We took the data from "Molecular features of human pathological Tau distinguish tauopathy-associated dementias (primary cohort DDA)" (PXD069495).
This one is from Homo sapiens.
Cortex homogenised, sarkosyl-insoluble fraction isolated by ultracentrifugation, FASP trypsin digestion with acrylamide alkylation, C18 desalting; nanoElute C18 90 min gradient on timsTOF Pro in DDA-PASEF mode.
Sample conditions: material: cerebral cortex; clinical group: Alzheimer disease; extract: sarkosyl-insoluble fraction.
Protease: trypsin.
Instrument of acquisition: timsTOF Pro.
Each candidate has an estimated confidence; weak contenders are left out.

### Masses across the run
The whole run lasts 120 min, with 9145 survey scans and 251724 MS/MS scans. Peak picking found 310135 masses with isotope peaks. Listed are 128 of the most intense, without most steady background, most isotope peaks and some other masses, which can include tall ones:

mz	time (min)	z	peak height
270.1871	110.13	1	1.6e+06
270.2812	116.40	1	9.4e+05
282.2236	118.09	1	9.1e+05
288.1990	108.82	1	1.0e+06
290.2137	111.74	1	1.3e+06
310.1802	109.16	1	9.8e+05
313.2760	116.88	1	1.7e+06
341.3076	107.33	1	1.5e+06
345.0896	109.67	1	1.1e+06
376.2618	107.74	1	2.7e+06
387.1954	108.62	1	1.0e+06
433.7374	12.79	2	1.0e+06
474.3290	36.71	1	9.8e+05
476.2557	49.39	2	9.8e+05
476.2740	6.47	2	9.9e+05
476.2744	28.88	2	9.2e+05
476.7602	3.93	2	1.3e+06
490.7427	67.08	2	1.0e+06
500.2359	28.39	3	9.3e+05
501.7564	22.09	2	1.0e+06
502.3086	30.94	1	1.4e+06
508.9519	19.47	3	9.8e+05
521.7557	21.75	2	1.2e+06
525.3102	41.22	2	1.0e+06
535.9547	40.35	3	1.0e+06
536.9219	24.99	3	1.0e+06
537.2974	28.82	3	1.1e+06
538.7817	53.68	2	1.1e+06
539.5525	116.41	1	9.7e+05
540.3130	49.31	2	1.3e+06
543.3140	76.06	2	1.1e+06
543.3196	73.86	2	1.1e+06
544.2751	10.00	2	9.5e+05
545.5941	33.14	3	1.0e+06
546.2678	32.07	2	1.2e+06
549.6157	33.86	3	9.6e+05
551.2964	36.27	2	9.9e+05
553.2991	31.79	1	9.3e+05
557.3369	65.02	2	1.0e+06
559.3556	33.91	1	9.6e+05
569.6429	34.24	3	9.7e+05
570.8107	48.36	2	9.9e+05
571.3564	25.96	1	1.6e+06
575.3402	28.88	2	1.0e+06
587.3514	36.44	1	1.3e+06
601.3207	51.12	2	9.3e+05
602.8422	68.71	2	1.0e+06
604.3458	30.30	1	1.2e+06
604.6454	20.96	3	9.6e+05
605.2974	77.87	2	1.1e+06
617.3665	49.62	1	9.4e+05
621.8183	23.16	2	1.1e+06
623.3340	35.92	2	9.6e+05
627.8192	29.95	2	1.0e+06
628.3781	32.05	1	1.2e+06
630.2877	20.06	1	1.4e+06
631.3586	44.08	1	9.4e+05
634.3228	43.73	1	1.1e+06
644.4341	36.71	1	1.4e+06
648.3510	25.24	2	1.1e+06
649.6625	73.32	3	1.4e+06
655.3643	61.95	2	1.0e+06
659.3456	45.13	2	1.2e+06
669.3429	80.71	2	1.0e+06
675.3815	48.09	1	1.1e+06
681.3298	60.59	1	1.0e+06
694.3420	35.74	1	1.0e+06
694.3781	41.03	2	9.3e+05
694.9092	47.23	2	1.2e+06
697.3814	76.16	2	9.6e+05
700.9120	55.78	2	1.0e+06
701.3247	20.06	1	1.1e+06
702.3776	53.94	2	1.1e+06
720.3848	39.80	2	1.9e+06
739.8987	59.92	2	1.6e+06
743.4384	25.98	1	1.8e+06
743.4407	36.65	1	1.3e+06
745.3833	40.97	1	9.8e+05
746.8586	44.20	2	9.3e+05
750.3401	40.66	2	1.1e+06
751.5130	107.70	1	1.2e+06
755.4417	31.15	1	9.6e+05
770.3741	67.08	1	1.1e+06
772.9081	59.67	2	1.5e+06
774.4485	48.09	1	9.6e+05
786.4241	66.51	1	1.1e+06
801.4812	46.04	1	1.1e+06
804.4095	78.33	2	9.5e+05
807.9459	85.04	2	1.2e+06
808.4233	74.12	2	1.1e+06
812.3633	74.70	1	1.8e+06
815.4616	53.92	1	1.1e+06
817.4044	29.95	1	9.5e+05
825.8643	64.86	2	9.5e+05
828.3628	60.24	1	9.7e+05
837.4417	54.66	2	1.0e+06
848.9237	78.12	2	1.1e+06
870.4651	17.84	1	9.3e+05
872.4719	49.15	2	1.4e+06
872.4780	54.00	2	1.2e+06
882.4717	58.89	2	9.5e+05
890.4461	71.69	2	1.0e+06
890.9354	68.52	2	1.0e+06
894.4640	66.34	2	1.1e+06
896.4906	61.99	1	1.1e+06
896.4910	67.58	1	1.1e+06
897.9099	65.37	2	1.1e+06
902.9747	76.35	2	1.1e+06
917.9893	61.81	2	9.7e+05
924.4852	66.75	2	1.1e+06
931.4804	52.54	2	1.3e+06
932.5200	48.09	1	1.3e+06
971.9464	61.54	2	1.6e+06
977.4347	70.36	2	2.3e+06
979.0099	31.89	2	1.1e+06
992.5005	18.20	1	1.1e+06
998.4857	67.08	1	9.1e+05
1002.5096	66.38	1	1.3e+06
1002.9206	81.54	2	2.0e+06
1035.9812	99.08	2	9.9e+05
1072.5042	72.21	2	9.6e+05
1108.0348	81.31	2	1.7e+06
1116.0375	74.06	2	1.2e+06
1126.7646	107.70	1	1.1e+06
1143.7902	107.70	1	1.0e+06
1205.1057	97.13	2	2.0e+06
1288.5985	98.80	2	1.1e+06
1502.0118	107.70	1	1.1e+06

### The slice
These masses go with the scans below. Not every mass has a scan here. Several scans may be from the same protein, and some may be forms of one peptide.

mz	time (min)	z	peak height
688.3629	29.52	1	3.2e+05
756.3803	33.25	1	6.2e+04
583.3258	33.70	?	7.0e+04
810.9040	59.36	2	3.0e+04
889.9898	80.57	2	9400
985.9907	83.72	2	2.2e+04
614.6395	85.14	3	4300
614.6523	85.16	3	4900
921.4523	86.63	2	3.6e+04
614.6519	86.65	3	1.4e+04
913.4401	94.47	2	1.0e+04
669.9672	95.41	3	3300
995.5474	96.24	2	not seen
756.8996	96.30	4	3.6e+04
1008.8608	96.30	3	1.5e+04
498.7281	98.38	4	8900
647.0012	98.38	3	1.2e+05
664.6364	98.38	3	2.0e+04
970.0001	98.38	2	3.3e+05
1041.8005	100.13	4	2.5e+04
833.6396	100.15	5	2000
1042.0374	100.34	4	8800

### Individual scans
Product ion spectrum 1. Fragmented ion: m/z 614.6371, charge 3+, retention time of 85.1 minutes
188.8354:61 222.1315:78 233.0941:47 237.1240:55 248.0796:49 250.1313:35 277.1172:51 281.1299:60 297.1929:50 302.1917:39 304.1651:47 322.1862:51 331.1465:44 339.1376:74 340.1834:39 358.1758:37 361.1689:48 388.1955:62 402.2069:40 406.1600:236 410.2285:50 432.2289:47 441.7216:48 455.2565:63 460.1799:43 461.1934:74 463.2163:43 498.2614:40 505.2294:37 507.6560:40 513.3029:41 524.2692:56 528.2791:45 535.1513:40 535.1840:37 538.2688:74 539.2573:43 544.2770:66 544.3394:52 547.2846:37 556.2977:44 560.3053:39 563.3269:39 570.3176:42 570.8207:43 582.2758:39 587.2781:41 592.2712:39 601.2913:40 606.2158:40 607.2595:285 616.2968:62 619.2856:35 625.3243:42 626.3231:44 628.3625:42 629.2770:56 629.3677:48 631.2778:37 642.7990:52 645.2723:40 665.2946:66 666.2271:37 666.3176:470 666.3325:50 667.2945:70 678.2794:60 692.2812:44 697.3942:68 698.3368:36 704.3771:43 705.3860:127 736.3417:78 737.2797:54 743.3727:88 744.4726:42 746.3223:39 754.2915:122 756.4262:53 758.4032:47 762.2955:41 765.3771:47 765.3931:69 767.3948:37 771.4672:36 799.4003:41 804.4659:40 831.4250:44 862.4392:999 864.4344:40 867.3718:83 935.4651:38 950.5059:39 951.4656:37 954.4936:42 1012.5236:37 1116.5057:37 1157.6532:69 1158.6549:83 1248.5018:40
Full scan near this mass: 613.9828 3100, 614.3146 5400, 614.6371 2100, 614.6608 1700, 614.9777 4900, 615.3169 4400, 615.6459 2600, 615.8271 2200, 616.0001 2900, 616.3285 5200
Potential peptides:
1. AMQEFM[Oxidation]ILPVGAESFR 0.99
What each peak is:
| m/z | ion |
|---|---|
| 862.44 | y8 |
| 666.32 | y6 |
| 607.26 | b5 |
| 754.29 | b6 |
| 867.37 | b7 |
| 538.27 | y4 |
| 765.39 | y7 |
| 322.19 | y2 |
| 331.15 | b3 |
| 460.18 | b4 |
| 592.27 | y5-NH3 |

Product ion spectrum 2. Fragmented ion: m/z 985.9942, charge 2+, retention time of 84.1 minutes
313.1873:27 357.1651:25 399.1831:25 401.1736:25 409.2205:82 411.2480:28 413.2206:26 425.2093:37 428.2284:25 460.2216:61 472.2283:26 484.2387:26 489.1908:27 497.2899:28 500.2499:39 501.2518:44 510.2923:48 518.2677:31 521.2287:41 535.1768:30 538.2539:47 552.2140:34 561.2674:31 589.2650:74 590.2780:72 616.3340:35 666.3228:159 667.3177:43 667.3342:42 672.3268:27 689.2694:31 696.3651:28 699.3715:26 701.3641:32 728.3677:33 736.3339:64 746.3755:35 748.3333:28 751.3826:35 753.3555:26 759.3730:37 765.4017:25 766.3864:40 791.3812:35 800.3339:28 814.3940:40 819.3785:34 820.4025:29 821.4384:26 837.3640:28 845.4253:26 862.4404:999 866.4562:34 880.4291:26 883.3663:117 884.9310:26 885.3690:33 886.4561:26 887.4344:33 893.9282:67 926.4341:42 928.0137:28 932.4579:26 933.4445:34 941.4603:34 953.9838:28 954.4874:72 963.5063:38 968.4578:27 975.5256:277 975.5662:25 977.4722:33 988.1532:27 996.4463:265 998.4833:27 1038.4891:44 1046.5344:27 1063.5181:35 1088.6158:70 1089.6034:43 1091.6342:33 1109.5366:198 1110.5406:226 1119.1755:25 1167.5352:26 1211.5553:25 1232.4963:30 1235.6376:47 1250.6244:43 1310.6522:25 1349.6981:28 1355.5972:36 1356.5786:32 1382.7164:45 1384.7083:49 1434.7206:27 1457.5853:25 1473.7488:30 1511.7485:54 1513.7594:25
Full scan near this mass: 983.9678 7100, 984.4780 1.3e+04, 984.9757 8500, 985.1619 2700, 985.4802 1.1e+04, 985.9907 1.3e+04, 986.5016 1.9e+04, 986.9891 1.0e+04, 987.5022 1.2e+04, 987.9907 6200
Relative to scan 1, the neutral mass is about 129.08 Da heavier. Shared peaks include scan 1's y6, y7 and y8. Moved by the same mass: scan 1's b3 to 460.22 (b4 here), b4 to 589.27 (b5 here), b5 to 736.33 (b6 here), b6 to 883.37 (b7 here), b7 to 996.45 (b8 here).
Potential peptides:
1. LAM[Oxidation]QEFM[Oxidation]ILPVGAESFR 0.99
What each peak is:
| m/z | ion |
|---|---|
| 862.44 | y8 |
| 975.53 | y9 |
| 996.45 | b8 |
| 1110.54 | b9 isotope |
| 1109.54 | b9 |
| 666.32 | y6 |
| 883.37 | b7 |
| 409.22 | y3 |
| 589.27 | b5 |
| 1088.62 | y10 |
| 893.93 | y15++ |
| 736.33 | b6 |
| 460.22 | b4 |
| 1511.75 | y13 |
| 1235.64 | y11 |
| 538.25 | y4 |
| 1382.72 | y12 |
| 521.23 | y4-NH3 |
| 552.21 | int M[Oxidation]QEF |
| 977.47 | precursor-NH3++ |
| 561.27 | a5 |
| 820.40 | y14++ |
| 953.98 | precursor-CH4SO++ |
| 968.46 | a8 |
| 884.93 | y15-H2O++ |
| 845.43 | y8-NH3 |
| 932.46 | b8-CH4SO |
| 765.40 | y7 |

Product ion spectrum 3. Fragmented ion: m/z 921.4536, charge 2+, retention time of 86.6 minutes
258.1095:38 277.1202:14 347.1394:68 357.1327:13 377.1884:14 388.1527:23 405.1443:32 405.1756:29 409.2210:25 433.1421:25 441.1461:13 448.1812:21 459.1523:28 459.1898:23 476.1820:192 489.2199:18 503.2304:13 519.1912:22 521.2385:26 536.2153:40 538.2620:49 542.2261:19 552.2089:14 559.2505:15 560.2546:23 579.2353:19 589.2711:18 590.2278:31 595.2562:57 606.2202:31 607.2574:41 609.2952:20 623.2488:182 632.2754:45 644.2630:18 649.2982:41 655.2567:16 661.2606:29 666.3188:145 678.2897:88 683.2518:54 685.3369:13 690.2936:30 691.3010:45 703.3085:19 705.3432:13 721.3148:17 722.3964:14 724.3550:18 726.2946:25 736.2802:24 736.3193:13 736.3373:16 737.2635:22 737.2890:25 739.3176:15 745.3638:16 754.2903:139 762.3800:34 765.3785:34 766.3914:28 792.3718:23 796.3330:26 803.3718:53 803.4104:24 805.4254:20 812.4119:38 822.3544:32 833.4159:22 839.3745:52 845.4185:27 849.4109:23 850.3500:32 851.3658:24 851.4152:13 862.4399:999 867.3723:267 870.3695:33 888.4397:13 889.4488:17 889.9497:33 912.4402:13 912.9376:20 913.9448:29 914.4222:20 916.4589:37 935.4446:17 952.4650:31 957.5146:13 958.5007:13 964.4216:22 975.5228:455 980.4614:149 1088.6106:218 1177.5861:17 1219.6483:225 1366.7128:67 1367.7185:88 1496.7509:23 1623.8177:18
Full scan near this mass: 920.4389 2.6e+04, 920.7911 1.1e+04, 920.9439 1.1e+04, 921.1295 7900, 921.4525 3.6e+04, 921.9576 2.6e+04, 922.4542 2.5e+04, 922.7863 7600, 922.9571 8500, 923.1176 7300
The same neutral mass as scan 1, at another charge, but 2 min later. A modification may sit on another residue here, which would move the fragments between the two sites. The peaks in common include scan 1's b6, b7, y4, y6, y7 and y8.
Potential peptides:
1. AM[Oxidation]QEFMILPVGAESFR 0.99
What each peak is:
| m/z | ion |
|---|---|
| 862.44 | y8 |
| 975.52 | y9 |
| 867.37 | b7 |
| 1219.65 | y11 |
| 1088.61 | y10 |
| 476.18 | b4 |
| 623.25 | b5 |
| 980.46 | b8 |
| 666.32 | y6 |
| 754.29 | b6 |
| 1367.72 | y12 isotope |
| 347.14 | b3 |
| 1366.71 | y12 |
| 595.26 | a5 |
| 803.37 | b7-CH4SO |
| 839.37 | a7 |
| 538.26 | y4 |
| 649.30 | y6-NH3 |
| 536.22 | int QEFM |
| 812.41 | y14++ |
| 258.11 | int QE |
| 916.46 | b8-CH4SO |
| 765.38 | y7 |
| 889.95 | precursor-CH4SO++ isotope |
| 405.14 | int M[Oxidation]QE |
| 850.35 | b7-NH3 |
| 952.47 | a8 |
| 606.22 | b5-NH3 |
| 690.29 | b6-CH4SO |
| 405.18 | int QEF |
| 459.15 | b4-NH3 |
| 845.42 | y8-NH3 |
| 521.24 | y4-NH3 |
| 409.22 | y3 |
| 726.29 | a6 |
| 803.41 | y14-H2O++ |
| 736.28 | b6-H2O |
| 737.26 | b6-NH3 |
| 609.30 | y5 |
| 912.94 | precursor-NH3++ |
| 1623.82 | y14 |
| 889.45 | precursor-CH4SO++ |
| 559.25 | b5-CH4SO |
| 552.21 | int M[Oxidation]QEF |
| 277.12 | int EF |
| 957.51 | y9-H2O |
| 958.50 | y9-NH3 |
| 912.44 | precursor-H2O++ |

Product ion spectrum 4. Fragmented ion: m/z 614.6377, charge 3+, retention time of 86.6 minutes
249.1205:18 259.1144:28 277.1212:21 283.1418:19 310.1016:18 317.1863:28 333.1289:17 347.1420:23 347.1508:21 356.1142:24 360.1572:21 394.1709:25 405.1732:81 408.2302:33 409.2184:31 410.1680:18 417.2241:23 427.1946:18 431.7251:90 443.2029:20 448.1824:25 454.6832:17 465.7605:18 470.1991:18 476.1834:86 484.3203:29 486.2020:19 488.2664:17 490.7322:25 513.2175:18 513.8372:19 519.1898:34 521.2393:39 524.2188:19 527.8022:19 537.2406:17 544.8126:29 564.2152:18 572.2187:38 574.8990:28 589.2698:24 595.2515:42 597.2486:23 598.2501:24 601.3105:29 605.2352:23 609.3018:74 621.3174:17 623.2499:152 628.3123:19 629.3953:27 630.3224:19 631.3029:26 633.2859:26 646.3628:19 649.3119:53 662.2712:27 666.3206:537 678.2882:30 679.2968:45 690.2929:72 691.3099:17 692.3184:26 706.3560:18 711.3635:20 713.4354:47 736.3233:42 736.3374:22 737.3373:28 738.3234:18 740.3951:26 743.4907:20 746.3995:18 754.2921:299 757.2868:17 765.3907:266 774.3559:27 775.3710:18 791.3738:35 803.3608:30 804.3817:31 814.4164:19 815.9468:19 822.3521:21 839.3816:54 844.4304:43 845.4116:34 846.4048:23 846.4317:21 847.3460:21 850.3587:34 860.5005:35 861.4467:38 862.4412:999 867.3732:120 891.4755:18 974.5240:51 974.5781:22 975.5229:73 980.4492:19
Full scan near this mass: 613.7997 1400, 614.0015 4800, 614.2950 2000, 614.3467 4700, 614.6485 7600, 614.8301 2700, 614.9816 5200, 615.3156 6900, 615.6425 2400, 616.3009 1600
The same neutral mass as scan 3, at another charge and at about the same time. The peaks in common include scan 3's b7, b8, y3, y5, y6, y7, y8 and y9.
Potential peptides:
1. AM[Oxidation]QEFMILPVGAESFR 0.99
What each peak is:
| m/z | ion |
|---|---|
| 862.44 | y8 |
| 666.32 | y6 |
| 754.29 | b6 |
| 765.39 | y7 |
| 623.25 | b5 |
| 867.37 | b7 |
| 431.73 | y8++ |
| 476.18 | b4 |
| 609.30 | y5 |
| 975.52 | y9 |
| 690.29 | b6-CH4SO |
| 839.38 | a7 |
| 844.43 | y8-H2O |
| 595.25 | a5 |
| 521.24 | y4-NH3 |
| 845.41 | y8-NH3 |
| 850.36 | b7-NH3 |
| 409.22 | y3 |
| 544.81 | y10++ |
| 605.24 | b5-H2O |
| 347.14 | b3 |
| 277.12 | int EF |
| 283.14 | b3-CH4SO |
| 980.45 | b8 |
| 488.27 | y9++ |

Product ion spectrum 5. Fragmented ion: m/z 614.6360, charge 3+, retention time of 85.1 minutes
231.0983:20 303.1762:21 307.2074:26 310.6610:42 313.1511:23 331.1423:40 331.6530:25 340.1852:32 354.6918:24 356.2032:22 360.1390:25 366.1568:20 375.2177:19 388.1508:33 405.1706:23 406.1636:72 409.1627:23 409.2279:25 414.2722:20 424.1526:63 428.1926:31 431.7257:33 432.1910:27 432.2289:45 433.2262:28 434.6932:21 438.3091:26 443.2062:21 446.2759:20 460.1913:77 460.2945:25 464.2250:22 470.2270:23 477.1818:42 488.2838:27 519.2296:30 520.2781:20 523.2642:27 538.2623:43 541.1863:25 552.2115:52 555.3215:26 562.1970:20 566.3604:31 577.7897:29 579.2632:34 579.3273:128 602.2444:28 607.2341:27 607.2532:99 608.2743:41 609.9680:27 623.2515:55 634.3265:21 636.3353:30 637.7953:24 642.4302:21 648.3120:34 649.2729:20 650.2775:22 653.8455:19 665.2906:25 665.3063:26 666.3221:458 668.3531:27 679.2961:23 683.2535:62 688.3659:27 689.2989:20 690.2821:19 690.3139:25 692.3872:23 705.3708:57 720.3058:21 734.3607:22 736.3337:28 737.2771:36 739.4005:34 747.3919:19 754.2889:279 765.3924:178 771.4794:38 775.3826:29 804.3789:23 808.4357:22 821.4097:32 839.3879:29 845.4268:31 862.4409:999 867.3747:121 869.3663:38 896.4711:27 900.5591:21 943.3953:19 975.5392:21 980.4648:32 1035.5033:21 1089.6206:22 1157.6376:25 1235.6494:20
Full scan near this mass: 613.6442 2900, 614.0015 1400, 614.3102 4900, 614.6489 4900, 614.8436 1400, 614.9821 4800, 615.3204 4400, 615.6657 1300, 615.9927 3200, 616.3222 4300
Same precursor as scan 1 and at about the same time. Recurring here: that scan's b4, b5, b6, b7, y4, y6, y7 and y8.
Potential peptides:
1. AMQEFM[Oxidation]ILPVGAESFR 0.99
What each peak is:
| m/z | ion |
|---|---|
| 862.44 | y8 |
| 666.32 | y6 |
| 754.29 | b6 |
| 765.39 | y7 |
| 867.37 | b7 |
| 607.25 | b5 |
| 460.19 | b4 |
| 424.15 | int EFM[Oxidation] |
| 552.21 | int QEFM[Oxidation] |
| 538.26 | y4 |
| 331.14 | b3 |
| 737.28 | b6-NH3 |
| 648.31 | y6-H2O |
| 579.26 | a5 |
| 431.73 | y8++ |
| 980.46 | b8 |
| 845.43 | y8-NH3 |
| 432.19 | a4 |
| 975.54 | y9 |
| 1235.65 | y11 |
| 747.39 | y7-H2O |

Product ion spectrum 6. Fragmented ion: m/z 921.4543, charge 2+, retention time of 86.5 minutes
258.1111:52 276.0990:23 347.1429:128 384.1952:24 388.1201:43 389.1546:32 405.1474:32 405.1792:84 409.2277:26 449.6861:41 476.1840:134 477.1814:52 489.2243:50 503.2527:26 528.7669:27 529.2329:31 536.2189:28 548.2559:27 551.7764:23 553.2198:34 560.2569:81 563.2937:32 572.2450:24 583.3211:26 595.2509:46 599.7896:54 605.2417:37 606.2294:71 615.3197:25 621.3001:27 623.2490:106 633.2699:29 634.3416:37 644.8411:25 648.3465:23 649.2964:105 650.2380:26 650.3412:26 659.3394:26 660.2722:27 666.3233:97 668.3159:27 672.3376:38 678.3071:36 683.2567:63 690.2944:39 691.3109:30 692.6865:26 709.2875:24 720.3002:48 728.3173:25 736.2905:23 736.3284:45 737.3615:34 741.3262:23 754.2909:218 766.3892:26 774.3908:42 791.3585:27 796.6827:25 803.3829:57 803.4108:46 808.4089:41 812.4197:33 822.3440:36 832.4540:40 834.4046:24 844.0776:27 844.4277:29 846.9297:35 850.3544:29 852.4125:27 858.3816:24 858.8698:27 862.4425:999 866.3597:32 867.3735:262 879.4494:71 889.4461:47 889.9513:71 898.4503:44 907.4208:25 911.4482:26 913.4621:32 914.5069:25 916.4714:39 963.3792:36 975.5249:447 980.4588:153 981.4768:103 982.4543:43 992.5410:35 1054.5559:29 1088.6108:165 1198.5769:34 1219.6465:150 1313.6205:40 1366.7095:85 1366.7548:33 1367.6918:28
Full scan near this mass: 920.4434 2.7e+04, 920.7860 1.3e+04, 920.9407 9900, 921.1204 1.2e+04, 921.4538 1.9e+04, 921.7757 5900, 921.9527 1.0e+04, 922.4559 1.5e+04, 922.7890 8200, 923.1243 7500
Same precursor as scan 3 and at about the same time. Recurring here: scan 3's b8, y6, y8, y9, y10, y11, y12 and y14++.
Potential peptides:
1. AM[Oxidation]QEFMILPVGAESFR 0.99
What each peak is:
| m/z | ion |
|---|---|
| 862.44 | y8 |
| 975.52 | y9 |
| 867.37 | b7 |
| 754.29 | b6 |
| 1088.61 | y10 |
| 980.46 | b8 |
| 1219.65 | y11 |
| 476.18 | b4 |
| 347.14 | b3 |
| 623.25 | b5 |
| 649.30 | y6-NH3 |
| 666.32 | y6 |
| 1366.71 | y12 |
| 405.18 | int QEF |
| 889.95 | precursor-CH4SO++ isotope |
| 606.23 | b5-NH3 |
| 258.11 | int QE |
| 889.45 | precursor-CH4SO++ |
| 595.25 | a5 |
| 803.41 | y14-H2O++ |
| 690.29 | b6-CH4SO |
| 605.24 | b5-H2O |
| 812.42 | y14++ |
| 405.15 | int M[Oxidation]QE |
| 850.35 | b7-NH3 |
| 844.43 | y8-H2O |
| 536.22 | int QEFM |
| 276.10 | int M[Oxidation]Q |

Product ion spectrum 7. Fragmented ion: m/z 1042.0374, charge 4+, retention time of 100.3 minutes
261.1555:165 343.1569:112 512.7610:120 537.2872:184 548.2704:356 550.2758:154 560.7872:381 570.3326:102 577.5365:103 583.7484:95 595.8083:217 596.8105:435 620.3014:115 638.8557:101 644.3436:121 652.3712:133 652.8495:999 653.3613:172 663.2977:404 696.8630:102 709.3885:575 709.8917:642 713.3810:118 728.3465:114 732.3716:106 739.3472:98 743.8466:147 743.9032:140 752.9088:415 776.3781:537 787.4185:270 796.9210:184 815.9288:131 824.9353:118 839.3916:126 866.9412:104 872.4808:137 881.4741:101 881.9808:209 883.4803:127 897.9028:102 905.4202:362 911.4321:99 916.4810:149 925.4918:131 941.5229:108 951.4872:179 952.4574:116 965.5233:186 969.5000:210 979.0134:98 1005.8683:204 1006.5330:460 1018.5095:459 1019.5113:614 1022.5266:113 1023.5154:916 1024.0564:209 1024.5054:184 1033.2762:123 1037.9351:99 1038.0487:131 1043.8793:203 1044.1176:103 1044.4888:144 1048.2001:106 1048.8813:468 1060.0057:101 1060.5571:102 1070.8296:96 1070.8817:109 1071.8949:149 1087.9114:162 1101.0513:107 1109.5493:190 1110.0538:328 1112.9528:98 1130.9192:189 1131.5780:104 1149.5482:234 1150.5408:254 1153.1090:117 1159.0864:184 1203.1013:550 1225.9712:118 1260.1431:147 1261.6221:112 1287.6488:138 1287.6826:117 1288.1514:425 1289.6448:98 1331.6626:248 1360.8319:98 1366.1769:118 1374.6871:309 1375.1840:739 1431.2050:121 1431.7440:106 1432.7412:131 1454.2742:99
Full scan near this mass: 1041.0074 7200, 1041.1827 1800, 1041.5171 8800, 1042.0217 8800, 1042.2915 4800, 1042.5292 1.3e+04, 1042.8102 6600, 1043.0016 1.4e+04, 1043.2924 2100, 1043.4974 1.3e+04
Potential peptides:
1. AVDHIN[Deamidated]STIAPALISSGLSVVEQEKLDNLMLELDGTENK 0.85
What each peak is:
| m/z | ion |
|---|---|
| 652.85 | b13++ |
| 1023.52 | b10 |
| 1375.18 | y25++ isotope |
| 709.89 | b14++ isotope |
| 709.39 | b14++ |
| 776.38 | y7 |
| 1018.51 | y9 |
| 752.91 | b15++ |
| 663.30 | y6 |
| 560.79 | b11++ |
| 905.42 | y8 |
| 548.27 | y5 |
| 1110.05 | y19++ isotope |
| 1374.69 | y25++ |
| 787.42 | b16-H2O++ |
| 1149.55 | y10 |
| 881.98 | b18++ isotope |
| 1024.06 | b21++ |
| 1109.55 | y19++ |
| 965.52 | b20-H2O++ |
| 1159.09 | y20++ |
| 261.16 | y2 |
| 916.48 | b19-NH3++ |
| 1071.89 | y30+++ |
| 743.90 | b15-H2O++ |
| 1287.65 | y23++ |
| 872.48 | b18-H2O++ |
| 815.93 | b17-H2O++ |
| 839.39 | b8 |
| 644.34 | b13-NH3++ |
| 1431.21 | y26++ |
| 824.94 | b17++ |
| 1366.18 | y25-NH3++ |
| 1101.05 | y19-NH3++ |
| 1048.20 | y29+++ |
| 866.94 | y15++ |
| 881.47 | b18++ |
| 1060.01 | y18++ |

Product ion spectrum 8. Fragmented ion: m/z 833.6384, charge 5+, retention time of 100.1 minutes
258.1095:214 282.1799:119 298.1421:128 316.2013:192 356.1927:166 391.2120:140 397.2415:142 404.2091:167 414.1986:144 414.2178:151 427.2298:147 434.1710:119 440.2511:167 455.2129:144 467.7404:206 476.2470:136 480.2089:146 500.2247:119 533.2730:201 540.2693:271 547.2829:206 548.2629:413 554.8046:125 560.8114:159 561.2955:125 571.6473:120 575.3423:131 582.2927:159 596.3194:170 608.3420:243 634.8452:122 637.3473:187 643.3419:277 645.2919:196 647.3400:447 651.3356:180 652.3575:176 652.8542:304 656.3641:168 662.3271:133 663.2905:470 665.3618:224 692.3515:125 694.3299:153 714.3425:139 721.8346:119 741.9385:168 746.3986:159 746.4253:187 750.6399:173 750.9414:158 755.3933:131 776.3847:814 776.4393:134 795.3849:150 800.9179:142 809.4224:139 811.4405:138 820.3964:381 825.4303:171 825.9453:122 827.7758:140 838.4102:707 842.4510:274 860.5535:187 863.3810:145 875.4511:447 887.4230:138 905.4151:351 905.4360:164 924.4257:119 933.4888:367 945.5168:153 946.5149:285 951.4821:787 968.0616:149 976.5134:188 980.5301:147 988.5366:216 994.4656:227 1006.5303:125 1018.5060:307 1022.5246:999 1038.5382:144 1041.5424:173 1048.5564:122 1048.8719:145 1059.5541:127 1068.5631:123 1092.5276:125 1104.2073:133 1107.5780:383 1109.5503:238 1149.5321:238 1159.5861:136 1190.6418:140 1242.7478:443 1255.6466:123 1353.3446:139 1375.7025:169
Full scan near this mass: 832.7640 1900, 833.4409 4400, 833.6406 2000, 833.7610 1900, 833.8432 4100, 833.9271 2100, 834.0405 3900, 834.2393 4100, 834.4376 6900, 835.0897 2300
Relative to scan 7, the neutral mass is about 0.96 Da lighter. Shared peaks include that scan's y5, y6, y7, y8, y9, y10 and y19++. Shifted by that mass, divided by the ion's charge: scan 7's b8 to 838.41, b13++ to 652.36.
Potential peptides:
1. AVDHINSTIAPALISSGLSVVEQEKLDNLMLELDGTENK 0.90
What each peak is:
| m/z | ion |
|---|---|
| 1022.52 | b10 |
| 776.38 | y7 |
| 951.48 | b9 |
| 838.41 | b8 |
| 663.29 | y6 |
| 548.26 | y5 |
| 820.40 | b8-H2O |
| 933.49 | b9-H2O |
| 905.42 | y8 |
| 1018.51 | y9 |
| 643.34 | b13-H2O++ |
| 1109.55 | y19++ |
| 1149.53 | y10 |
| 467.74 | b9-NH3++ |
| 645.29 | y6-H2O |
| 652.36 | b13++ |
| 887.42 | y8-H2O |
| 476.25 | b9++ |
| 282.18 | int IAP |

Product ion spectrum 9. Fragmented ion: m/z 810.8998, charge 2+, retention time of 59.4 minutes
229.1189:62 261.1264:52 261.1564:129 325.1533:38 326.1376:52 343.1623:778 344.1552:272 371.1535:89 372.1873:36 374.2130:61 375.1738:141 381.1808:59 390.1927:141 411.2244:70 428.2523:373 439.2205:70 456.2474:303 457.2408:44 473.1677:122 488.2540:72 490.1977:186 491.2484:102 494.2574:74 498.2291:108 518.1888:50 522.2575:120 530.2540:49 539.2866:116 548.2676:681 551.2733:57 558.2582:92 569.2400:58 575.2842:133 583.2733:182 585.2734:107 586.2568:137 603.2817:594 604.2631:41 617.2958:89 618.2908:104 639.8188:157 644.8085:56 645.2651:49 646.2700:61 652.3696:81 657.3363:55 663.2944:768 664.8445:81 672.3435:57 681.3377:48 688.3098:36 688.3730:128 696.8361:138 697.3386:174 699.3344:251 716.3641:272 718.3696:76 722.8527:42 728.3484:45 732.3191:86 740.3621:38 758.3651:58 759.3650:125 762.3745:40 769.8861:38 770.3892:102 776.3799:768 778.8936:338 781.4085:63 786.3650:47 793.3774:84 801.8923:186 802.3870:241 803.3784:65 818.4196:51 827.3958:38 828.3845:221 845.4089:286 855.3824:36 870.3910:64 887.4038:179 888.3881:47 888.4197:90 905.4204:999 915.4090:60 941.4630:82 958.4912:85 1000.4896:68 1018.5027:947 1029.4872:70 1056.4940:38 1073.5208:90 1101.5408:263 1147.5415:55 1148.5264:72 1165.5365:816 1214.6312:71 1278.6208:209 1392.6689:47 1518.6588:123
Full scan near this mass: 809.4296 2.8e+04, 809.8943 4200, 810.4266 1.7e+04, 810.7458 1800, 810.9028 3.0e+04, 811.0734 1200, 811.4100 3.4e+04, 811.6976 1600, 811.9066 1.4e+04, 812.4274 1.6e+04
Relative to scan 8, this peptide measures about 2543.37 Da lighter. The peaks in common include that scan's y5, y6, y7, y8 and y9.
Potential peptides:
1. LDNLM[Oxidation]LELDGTENK 0.99
What each peak is:
| m/z | ion |
|---|---|
| 905.42 | y8 |
| 1018.50 | y9 |
| 1165.54 | y10 |
| 343.16 | b3 |
| 663.29 | y6 |
| 776.38 | y7 |
| 548.27 | y5 |
| 603.28 | b5 |
| 428.25 | a4 |
| 778.89 | precursor-CH4SO++ |
| 456.25 | b4 |
| 845.41 | b7 |
| 716.36 | b6 |
| 1101.54 | y10-CH4SO |
| 699.33 | b6-NH3 |
| 802.39 | precursor-NH3++ |
| 828.38 | b7-NH3 |
| 1278.62 | y11 |
| 801.89 | precursor-H2O++ |
| 490.20 | int DNLM[Oxidation] |
| 583.27 | y10++ |
| 887.40 | y8-H2O |
| 697.34 | y12++ isotope |
| 639.82 | y11++ |
| 696.84 | y12++ |
| 586.26 | b5-NH3 |
| 575.28 | a5 |
| 261.16 | y2 |
| 688.37 | a6 |
| 539.29 | b5-CH4SO |
| 585.27 | b5-H2O |
| 491.25 | y4 |
| 1073.52 | b9 |
| 958.49 | b8 |
| 941.46 | b8-NH3 |
| 652.37 | b6-CH4SO |
| 488.25 | int NLM[Oxidation]L |
| 1148.53 | y10-NH3 |
| 1214.63 | y11-CH4SO |
| 439.22 | b4-NH3 |
| 1000.49 | y9-H2O |
| 781.41 | b7-CH4SO |
| 229.12 | b2 |
| 646.27 | y6-NH3 |
| 374.21 | int LM[Oxidation]L |
| 758.37 | y7-H2O |
| 551.27 | y10-CH4SO++ |
| 1147.54 | y10-H2O |
| 326.14 | b3-NH3 |
| 261.13 | int LM[Oxidation] |
| 530.25 | y5-H2O |
| 888.39 | y8-NH3 |
| 1392.67 | y12 |
| 1056.49 | b9-NH3 |
| 325.15 | b3-H2O |
| 827.40 | b7-H2O |
| 372.19 | y3-H2O |

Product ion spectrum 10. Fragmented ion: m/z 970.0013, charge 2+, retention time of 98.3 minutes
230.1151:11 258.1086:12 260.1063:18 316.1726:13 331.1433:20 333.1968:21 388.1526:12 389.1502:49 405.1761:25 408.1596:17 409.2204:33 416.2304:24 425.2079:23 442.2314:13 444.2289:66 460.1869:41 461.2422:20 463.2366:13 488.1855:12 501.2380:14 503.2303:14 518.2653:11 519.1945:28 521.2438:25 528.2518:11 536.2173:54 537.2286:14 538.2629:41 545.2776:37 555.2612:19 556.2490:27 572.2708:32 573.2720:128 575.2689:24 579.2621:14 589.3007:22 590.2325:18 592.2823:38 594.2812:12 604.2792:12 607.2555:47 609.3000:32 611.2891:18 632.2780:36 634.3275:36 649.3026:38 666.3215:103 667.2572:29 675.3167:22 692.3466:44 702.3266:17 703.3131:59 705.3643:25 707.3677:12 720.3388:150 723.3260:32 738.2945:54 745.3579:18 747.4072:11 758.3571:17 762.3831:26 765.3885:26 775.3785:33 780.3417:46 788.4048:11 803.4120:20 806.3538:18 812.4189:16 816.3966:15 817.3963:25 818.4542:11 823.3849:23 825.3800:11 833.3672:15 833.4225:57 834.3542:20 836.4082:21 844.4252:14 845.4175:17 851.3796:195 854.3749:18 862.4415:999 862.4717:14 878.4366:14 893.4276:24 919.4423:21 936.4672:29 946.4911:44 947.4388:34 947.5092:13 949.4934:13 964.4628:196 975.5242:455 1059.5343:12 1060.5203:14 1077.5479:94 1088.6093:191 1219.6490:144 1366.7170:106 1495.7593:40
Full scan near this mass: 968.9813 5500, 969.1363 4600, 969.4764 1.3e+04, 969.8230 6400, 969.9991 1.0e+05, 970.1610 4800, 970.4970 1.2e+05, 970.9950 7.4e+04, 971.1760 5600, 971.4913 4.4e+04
Compared with scan 2, the neutral mass is about 31.99 Da lighter. Shared peaks include that scan's y3, y4, y6, y7, y8, y9 and y10. Shifted by that mass: that scan's b7 to 851.38, b8 to 964.46, b9 to 1077.55.
Potential peptides:
1. LAMQEFMILPVGAESFR 0.99
What each peak is:
| m/z | ion |
|---|---|
| 862.44 | y8 |
| 975.52 | y9 |
| 964.46 | b8 |
| 851.38 | b7 |
| 1088.61 | y10 |
| 720.34 | b6 |
| 1219.65 | y11 |
| 573.27 | b5 |
| 1366.72 | y12 |
| 666.32 | y6 |
| 1077.55 | b9 |
| 444.23 | b4 |
| 703.31 | b6-NH3 |
| 536.22 | int MQEF |
| 389.15 | int MQE |
| 692.35 | a6 |
| 538.26 | y4 |
| 460.19 | int AMQE |
| 1495.76 | y13 |
| 545.28 | a5 |
| 947.44 | b8-NH3 |
| 409.22 | y3 |
| 609.30 | y5 |
| 936.47 | a8 |
| 556.25 | b5-NH3 |
| 765.39 | y7 |
| 521.24 | int EFMI |
| 405.18 | int QEF |
| 416.23 | a4 |
| 823.38 | a7 |
| 834.35 | b7-NH3 |
| 803.41 | y14-H2O++ |
| 331.14 | int AMQ |
| 555.26 | b5-H2O |
| 260.11 | int MQ |
| 408.16 | int EFM |
| 702.33 | b6-H2O |
| 845.42 | y8-NH3 |
| 812.42 | y14++ |
| 833.37 | b7-H2O |
| 844.43 | y8-H2O |
| 1060.52 | b9-NH3 |
| 316.17 | b3 |
| 258.11 | int QE |
| 1059.53 | b9-H2O |
| 230.12 | int QE-CO |

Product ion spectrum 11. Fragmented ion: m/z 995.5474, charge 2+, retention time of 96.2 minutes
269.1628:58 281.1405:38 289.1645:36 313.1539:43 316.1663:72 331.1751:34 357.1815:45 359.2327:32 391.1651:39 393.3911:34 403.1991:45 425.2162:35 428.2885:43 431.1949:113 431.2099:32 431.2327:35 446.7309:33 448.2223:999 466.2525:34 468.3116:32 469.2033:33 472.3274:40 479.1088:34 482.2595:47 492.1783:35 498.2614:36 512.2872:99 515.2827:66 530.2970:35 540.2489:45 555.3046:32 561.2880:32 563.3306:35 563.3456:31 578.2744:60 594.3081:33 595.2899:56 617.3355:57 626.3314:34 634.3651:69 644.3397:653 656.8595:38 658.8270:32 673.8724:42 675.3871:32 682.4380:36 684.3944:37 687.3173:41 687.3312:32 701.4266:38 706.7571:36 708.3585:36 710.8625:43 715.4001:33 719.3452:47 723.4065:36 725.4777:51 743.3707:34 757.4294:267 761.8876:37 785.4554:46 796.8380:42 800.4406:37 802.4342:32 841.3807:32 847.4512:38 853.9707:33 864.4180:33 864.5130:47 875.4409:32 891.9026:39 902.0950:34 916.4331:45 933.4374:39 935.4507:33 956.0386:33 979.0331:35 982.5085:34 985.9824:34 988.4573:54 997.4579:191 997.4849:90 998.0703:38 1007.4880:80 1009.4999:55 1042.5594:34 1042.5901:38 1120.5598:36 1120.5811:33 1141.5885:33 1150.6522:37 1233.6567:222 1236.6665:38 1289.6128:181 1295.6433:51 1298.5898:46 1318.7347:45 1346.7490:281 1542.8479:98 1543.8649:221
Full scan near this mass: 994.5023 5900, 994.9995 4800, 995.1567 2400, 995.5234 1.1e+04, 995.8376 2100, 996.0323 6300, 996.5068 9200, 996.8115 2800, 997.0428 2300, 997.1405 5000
Potential peptides:
1. HIAQLAGNSDLILPVPAFN 0.90
What each peak is:
| m/z | ion |
|---|---|
| 448.22 | y4 |
| 644.34 | y6 |
| 1346.75 | b13 |
| 757.43 | y7 |
| 1233.66 | b12 |
| 431.19 | y4-NH3 |
| 512.29 | int PVPAF |
| 1542.85 | b15 |
| 1007.49 | b10 |
| 316.17 | int PAF |
| 634.37 | b6 |
| 617.34 | b12++ |
| 673.87 | b13++ |
| 847.45 | b17-NH3++ |
| 563.33 | b5 |
| 446.73 | b9++ |
| 1120.58 | b11 |
| 875.44 | b9-NH3 |

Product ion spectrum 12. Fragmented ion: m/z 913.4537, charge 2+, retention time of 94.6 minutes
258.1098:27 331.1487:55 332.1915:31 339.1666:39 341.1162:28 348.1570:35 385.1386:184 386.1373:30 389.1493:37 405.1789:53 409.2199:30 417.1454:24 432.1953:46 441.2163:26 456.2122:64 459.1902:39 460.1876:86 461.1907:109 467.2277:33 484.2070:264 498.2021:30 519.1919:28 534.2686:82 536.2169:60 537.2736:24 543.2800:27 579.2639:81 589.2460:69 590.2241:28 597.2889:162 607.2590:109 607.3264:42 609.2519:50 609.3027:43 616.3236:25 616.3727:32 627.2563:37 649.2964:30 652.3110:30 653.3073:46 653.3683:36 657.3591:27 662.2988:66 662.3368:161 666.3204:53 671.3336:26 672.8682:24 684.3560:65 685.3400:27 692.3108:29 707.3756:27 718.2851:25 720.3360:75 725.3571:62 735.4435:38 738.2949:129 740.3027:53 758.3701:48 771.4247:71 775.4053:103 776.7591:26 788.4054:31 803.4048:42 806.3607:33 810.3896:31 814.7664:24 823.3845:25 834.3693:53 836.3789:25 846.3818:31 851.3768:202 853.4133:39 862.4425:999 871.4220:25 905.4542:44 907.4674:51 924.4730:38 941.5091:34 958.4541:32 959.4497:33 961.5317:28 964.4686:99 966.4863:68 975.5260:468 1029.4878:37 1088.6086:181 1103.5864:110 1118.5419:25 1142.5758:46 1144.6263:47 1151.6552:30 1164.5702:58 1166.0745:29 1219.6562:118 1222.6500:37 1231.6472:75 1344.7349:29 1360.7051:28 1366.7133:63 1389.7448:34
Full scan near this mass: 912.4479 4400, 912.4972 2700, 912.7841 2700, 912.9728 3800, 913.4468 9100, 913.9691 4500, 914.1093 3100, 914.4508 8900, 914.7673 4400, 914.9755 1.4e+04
Compared with scan 5, the neutral mass is about 15.99 Da lighter. Recurring here: scan 5's b3, b4, b5, y6, y8 and y9. Shifted by that mass: that scan's b6 to 738.29, b7 to 851.38, b8 to 964.47, y11 to 1219.66.
Potential peptides:
1. AMQEFMILPVGAESFR 0.99
What each peak is:
| m/z | ion |
|---|---|
| 862.44 | y8 |
| 975.53 | y9 |
| 851.38 | b7 |
| 1088.61 | y10 |
| 738.29 | b6 |
| 1219.66 | y11 |
| 607.26 | b5 |
| 964.47 | b8 |
| 460.19 | b4 |
| 579.26 | a5 |
| 589.25 | b5-H2O |
| 1366.71 | y12 |
| 536.22 | int MQEF |
| 331.15 | b3 |
| 405.18 | int QEF |
| 666.32 | y6 |
| 1142.58 | b10-H2O |
| 609.30 | y5 |
| 803.40 | y14-H2O++ |
| 389.15 | int MQE |
| 409.22 | y3 |
| 649.30 | y6-NH3 |
| 590.22 | b5-NH3 |
| 258.11 | int QE |
| 823.38 | a7 |

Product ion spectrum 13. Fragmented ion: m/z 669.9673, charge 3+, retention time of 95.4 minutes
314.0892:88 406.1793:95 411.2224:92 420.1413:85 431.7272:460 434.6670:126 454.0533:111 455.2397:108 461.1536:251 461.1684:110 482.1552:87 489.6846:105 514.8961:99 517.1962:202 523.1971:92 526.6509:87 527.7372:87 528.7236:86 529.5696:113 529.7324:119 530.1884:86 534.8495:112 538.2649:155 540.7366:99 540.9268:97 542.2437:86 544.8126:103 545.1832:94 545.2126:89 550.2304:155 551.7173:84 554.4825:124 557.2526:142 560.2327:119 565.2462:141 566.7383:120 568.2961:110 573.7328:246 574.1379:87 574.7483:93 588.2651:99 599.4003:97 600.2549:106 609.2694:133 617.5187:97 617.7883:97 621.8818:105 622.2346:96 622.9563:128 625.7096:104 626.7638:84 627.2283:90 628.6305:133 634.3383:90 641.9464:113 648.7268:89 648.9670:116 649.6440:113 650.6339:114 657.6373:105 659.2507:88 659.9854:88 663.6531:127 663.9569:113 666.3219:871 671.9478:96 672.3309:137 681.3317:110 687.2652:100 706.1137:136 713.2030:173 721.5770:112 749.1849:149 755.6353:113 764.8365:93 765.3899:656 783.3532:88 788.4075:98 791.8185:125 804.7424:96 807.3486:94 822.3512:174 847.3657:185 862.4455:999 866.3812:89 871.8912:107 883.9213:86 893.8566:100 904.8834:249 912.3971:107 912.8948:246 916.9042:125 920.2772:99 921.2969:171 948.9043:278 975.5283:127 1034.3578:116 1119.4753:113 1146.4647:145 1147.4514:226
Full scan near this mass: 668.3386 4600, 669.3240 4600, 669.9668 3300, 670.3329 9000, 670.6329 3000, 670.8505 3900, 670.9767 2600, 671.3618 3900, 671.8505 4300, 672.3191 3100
Potential peptides:
1. LAMQEFM[Oxidation]ILPVGAESFR + an iron(III) ion in place of three protons (+52.911 Da) (site open) 0.25
2. LAM[Oxidation]QEFMILPVGAESFR plus an iron(III) ion in place of three protons (+52.911 Da), site not determined 0.15
Too few site-determining ions to place the modification firmly.
What each peak is for the first candidate:
| m/z | ion |
|---|---|
| 862.45 | y8 |
| 666.32 | y6 |
| 765.39 | y7 |
| 431.73 | y8++ |
| 538.26 | y4 |
| 1146.46 | b9 |
| 975.53 | y9 |
| 663.96 | precursor-H2O+++ |
| 912.40 | y15++ |
| 544.81 | y10++ |
| 920.28 | b7 |

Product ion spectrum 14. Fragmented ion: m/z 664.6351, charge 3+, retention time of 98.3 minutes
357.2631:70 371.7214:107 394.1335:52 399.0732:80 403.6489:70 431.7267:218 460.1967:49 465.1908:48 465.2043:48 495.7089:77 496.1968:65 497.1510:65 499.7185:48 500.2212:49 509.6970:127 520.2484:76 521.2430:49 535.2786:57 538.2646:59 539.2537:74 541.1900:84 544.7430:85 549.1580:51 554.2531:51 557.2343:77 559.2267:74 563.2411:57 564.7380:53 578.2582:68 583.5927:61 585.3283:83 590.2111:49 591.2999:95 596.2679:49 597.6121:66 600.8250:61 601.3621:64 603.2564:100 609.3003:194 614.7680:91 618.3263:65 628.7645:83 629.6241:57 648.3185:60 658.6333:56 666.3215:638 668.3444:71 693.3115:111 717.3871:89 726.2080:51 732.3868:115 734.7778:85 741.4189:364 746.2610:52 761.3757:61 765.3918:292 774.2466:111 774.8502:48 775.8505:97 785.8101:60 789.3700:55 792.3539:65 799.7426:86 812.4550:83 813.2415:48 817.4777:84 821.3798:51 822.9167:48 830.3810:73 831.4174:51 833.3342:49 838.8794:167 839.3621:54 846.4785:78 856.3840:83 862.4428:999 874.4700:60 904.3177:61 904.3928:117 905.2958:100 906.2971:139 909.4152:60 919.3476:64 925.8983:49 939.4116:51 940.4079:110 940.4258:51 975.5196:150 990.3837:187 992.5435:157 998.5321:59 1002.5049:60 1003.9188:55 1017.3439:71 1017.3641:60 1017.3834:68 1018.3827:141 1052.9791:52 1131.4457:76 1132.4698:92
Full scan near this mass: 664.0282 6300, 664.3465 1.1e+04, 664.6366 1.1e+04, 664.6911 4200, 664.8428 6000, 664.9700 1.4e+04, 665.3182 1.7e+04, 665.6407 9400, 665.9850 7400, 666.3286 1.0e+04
Compared with scan 10, the neutral mass is about 52.90 Da heavier. Shared peaks include scan 10's y4, y5, y6, y7, y8 and y9. Moved by the same mass, divided by the ion's charge: that scan's y14++ to 838.88.
Potential peptides:
1. LAMQEFMILPVGAESFR + an iron(III) ion in place of three protons (+52.911 Da) (site open) 0.90
What each peak is:
| m/z | ion |
|---|---|
| 862.44 | y8 |
| 666.32 | y6 |
| 765.39 | y7 |
| 431.73 | y8++ |
| 609.30 | y5 |
| 838.88 | y14++ |
| 975.52 | y9 |
| 904.39 | y15++ |
| 591.30 | y5-H2O |
| 520.25 | y4-H2O |
| 1017.38 | b8 |
| 648.32 | y6-H2O |
| 538.26 | y4 |
| 658.63 | precursor-H2O+++ |
| 521.24 | y4-NH3 |
| 774.85 | y13++ |

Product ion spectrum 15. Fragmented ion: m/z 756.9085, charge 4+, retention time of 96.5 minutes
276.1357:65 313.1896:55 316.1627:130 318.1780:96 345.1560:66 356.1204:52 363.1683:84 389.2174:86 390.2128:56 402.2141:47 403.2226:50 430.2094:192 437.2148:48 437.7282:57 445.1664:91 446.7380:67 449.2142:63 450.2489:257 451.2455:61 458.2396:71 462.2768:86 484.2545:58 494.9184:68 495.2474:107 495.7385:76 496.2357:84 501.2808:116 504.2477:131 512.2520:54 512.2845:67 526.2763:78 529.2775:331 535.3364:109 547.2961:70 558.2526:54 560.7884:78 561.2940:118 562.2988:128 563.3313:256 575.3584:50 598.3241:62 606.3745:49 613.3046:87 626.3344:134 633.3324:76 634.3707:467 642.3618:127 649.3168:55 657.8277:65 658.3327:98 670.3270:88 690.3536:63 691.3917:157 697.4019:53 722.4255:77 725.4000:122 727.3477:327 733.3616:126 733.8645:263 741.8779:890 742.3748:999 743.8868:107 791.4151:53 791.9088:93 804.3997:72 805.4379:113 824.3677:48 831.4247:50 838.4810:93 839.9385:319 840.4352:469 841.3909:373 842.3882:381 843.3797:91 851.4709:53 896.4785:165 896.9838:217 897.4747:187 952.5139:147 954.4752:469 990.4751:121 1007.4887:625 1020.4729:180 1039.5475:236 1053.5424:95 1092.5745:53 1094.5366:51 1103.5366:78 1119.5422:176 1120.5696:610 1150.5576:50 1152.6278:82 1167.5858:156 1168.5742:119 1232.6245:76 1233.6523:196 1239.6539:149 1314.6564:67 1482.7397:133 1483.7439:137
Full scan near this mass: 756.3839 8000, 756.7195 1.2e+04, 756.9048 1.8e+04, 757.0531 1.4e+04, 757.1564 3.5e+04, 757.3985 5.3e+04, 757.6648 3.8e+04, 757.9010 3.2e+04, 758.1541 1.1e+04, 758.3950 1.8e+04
Against scan 11, the neutral mass is about 1034.52 Da heavier. Shared peaks include scan 11's b5, b6, b9++, b10, b11 and b12. Moved by the same mass: that scan's y4 to 1482.74 (y15 here).
Potential peptides:
1. HIAQLAGNSDLILPVPAFNVINGGSHAGNK 0.99
What each peak is:
| m/z | ion |
|---|---|
| 742.37 | y15++ isotope |
| 741.88 | y15++ |
| 1007.49 | b10 |
| 1120.57 | b11 |
| 840.44 | y17++ isotope |
| 954.48 | y10 |
| 634.37 | b6 |
| 842.39 | y9 isotope |
| 841.39 | y9 |
| 529.28 | int PAFNV |
| 727.35 | y8 |
| 839.94 | y17++ |
| 450.25 | b4 |
| 563.33 | b5 |
| 896.98 | y18++ isotope |
| 1233.65 | b12 |
| 430.21 | int PAFN |
| 896.48 | y18++ |
| 691.39 | b7 |
| 1167.59 | y12 |
| 1483.74 | y15 isotope |
| 626.33 | int PVPAFN |
| 1482.74 | y15 |
| 504.25 | b10++ |
| 642.36 | int PAFNVI |
| 733.36 | y15-NH3++ |
| 990.48 | b10-NH3 |
| 805.44 | b8 |
| 535.34 | a5 |
| 495.25 | b10-H2O++ |
| 658.33 | y13++ isotope |
| 318.18 | y3 |
| 1053.54 | y11 |
| 670.33 | y7 |
| 613.30 | y6 |
| 389.22 | y4 |
| 496.24 | b10-NH3++ isotope |
| 526.28 | y5 |
| 1103.54 | b11-NH3 |
| 560.79 | b11++ |
| 495.74 | b10-NH3++ |
| 494.92 | y15+++ |
| 446.74 | b9++ |
| 1314.66 | y13 |
| 512.28 | int PVPAF |
| 657.83 | y13++ |
| 437.73 | b9-H2O++ |
| 649.32 | y13-NH3++ |
| 313.19 | int IAQ |
| 1092.57 | a11 |
| 791.42 | y16++ |
| 1150.56 | y12-NH3 |
| 831.42 | y17-NH3++ |
| 403.22 | b8++ |
| 606.37 | a6 |
| 824.37 | y9-NH3 |

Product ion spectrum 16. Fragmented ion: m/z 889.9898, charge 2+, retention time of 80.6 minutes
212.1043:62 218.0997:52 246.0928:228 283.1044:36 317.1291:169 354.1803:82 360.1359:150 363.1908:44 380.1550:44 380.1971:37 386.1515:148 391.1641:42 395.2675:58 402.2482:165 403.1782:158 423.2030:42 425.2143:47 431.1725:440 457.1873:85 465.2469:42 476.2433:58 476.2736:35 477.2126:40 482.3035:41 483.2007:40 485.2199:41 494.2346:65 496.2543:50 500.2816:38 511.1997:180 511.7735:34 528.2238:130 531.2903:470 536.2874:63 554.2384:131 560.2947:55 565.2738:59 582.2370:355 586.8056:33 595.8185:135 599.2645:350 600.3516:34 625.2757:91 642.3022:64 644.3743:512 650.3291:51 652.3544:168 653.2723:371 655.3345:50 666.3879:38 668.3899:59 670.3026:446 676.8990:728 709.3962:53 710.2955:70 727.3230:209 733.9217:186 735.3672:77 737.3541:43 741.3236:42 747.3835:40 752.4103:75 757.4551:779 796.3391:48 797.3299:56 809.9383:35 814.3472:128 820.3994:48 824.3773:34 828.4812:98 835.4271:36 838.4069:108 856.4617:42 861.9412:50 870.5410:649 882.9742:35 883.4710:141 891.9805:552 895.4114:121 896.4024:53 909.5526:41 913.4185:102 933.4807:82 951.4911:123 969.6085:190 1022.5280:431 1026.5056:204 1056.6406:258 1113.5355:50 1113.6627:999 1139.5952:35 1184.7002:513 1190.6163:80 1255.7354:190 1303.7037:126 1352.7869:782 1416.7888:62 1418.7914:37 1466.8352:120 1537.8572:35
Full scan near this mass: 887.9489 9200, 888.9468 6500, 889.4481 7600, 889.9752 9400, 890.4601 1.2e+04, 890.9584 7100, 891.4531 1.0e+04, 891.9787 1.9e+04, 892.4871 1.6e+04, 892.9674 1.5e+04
Relative to scan 8, this peptide measures about 2385.19 Da lighter. The peaks in common include that scan's b8, b9, b9++, b10 and b13++.
Potential peptides:
1. AVDHINSTIAPALISSGL 0.99
What each peak is:
| m/z | ion |
|---|---|
| 757.46 | y8 |
| 1022.53 | b10 |
| 652.35 | b13++ |
| 595.82 | b12++ |
| 1303.70 | b13 |
| 951.49 | b9 |
| 838.41 | b8 |
| 828.48 | y9 |
| 933.48 | b9-H2O |
| 1190.62 | b12 |
| 752.41 | b15++ |
| 536.29 | b5 |
| 1416.79 | b14 |
| 476.24 | b9++ |
| 560.29 | b11++ |
| 650.33 | b6 |
| 820.40 | b8-H2O |
| 363.19 | y4 |
| 737.35 | b7 |
| 423.20 | b4 |
| 476.27 | y5 |
| 511.77 | b10++ |
| 586.81 | b12-H2O++ |

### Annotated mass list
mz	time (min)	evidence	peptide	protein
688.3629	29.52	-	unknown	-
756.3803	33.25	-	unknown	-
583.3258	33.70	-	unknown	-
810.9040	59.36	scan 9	LDNLM[Oxidation]LELDGTENK	ENO2
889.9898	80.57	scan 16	AVDHINSTIAPALISSGL	ENO2
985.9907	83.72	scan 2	LAM[Oxidation]QEFM[Oxidation]ILPVGAESFR	ENO2
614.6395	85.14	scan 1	AMQEFM[Oxidation]ILPVGAESFR	ENO2
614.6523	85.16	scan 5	AMQEFM[Oxidation]ILPVGAESFR	ENO2
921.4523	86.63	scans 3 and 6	AM[Oxidation]QEFMILPVGAESFR	ENO2
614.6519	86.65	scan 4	AM[Oxidation]QEFMILPVGAESFR	ENO2
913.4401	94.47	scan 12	AMQEFMILPVGAESFR	ENO2
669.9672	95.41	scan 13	LAMQEFM[Oxidation]ILPVGAESFR, carrying an iron(III) ion in place of three protons (+52.911 Da) at an undetermined site (only a guess)	ENO2, if the peptide is right
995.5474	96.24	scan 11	HIAQLAGNSDLILPVPAFN	ENO2
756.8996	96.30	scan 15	HIAQLAGNSDLILPVPAFNVINGGSHAGNK	ENO2
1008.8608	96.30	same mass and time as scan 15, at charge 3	HIAQLAGNSDLILPVPAFNVINGGSHAGNK	ENO2
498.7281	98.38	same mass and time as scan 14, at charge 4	LAMQEFMILPVGAESFR with an iron(III) ion in place of three protons (+52.911 Da); the site is not settled	ENO2
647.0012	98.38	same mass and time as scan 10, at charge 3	LAMQEFMILPVGAESFR	ENO2
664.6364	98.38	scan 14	LAMQEFMILPVGAESFR with an iron(III) ion in place of three protons (+52.911 Da) (unlocalised)	ENO2
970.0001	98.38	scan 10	LAMQEFMILPVGAESFR	ENO2
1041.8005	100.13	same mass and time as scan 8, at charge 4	AVDHINSTIAPALISSGLSVVEQEKLDNLMLELDGTENK	ENO2
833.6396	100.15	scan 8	AVDHINSTIAPALISSGLSVVEQEKLDNLMLELDGTENK	ENO2
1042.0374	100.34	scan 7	AVDHIN[Deamidated]STIAPALISSGLSVVEQEKLDNLMLELDGTENK	ENO2

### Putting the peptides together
- Scans 1, 2, 3, 4, 5, 6, 7, 8, 9, 10, 11, 12, 14, 15 and 16: 7 peptides of Gamma-enolase (ENO2, P09104). These scans cover residues 65-103 and 133-179 of its 434 residues. Scan 13 may belong here too.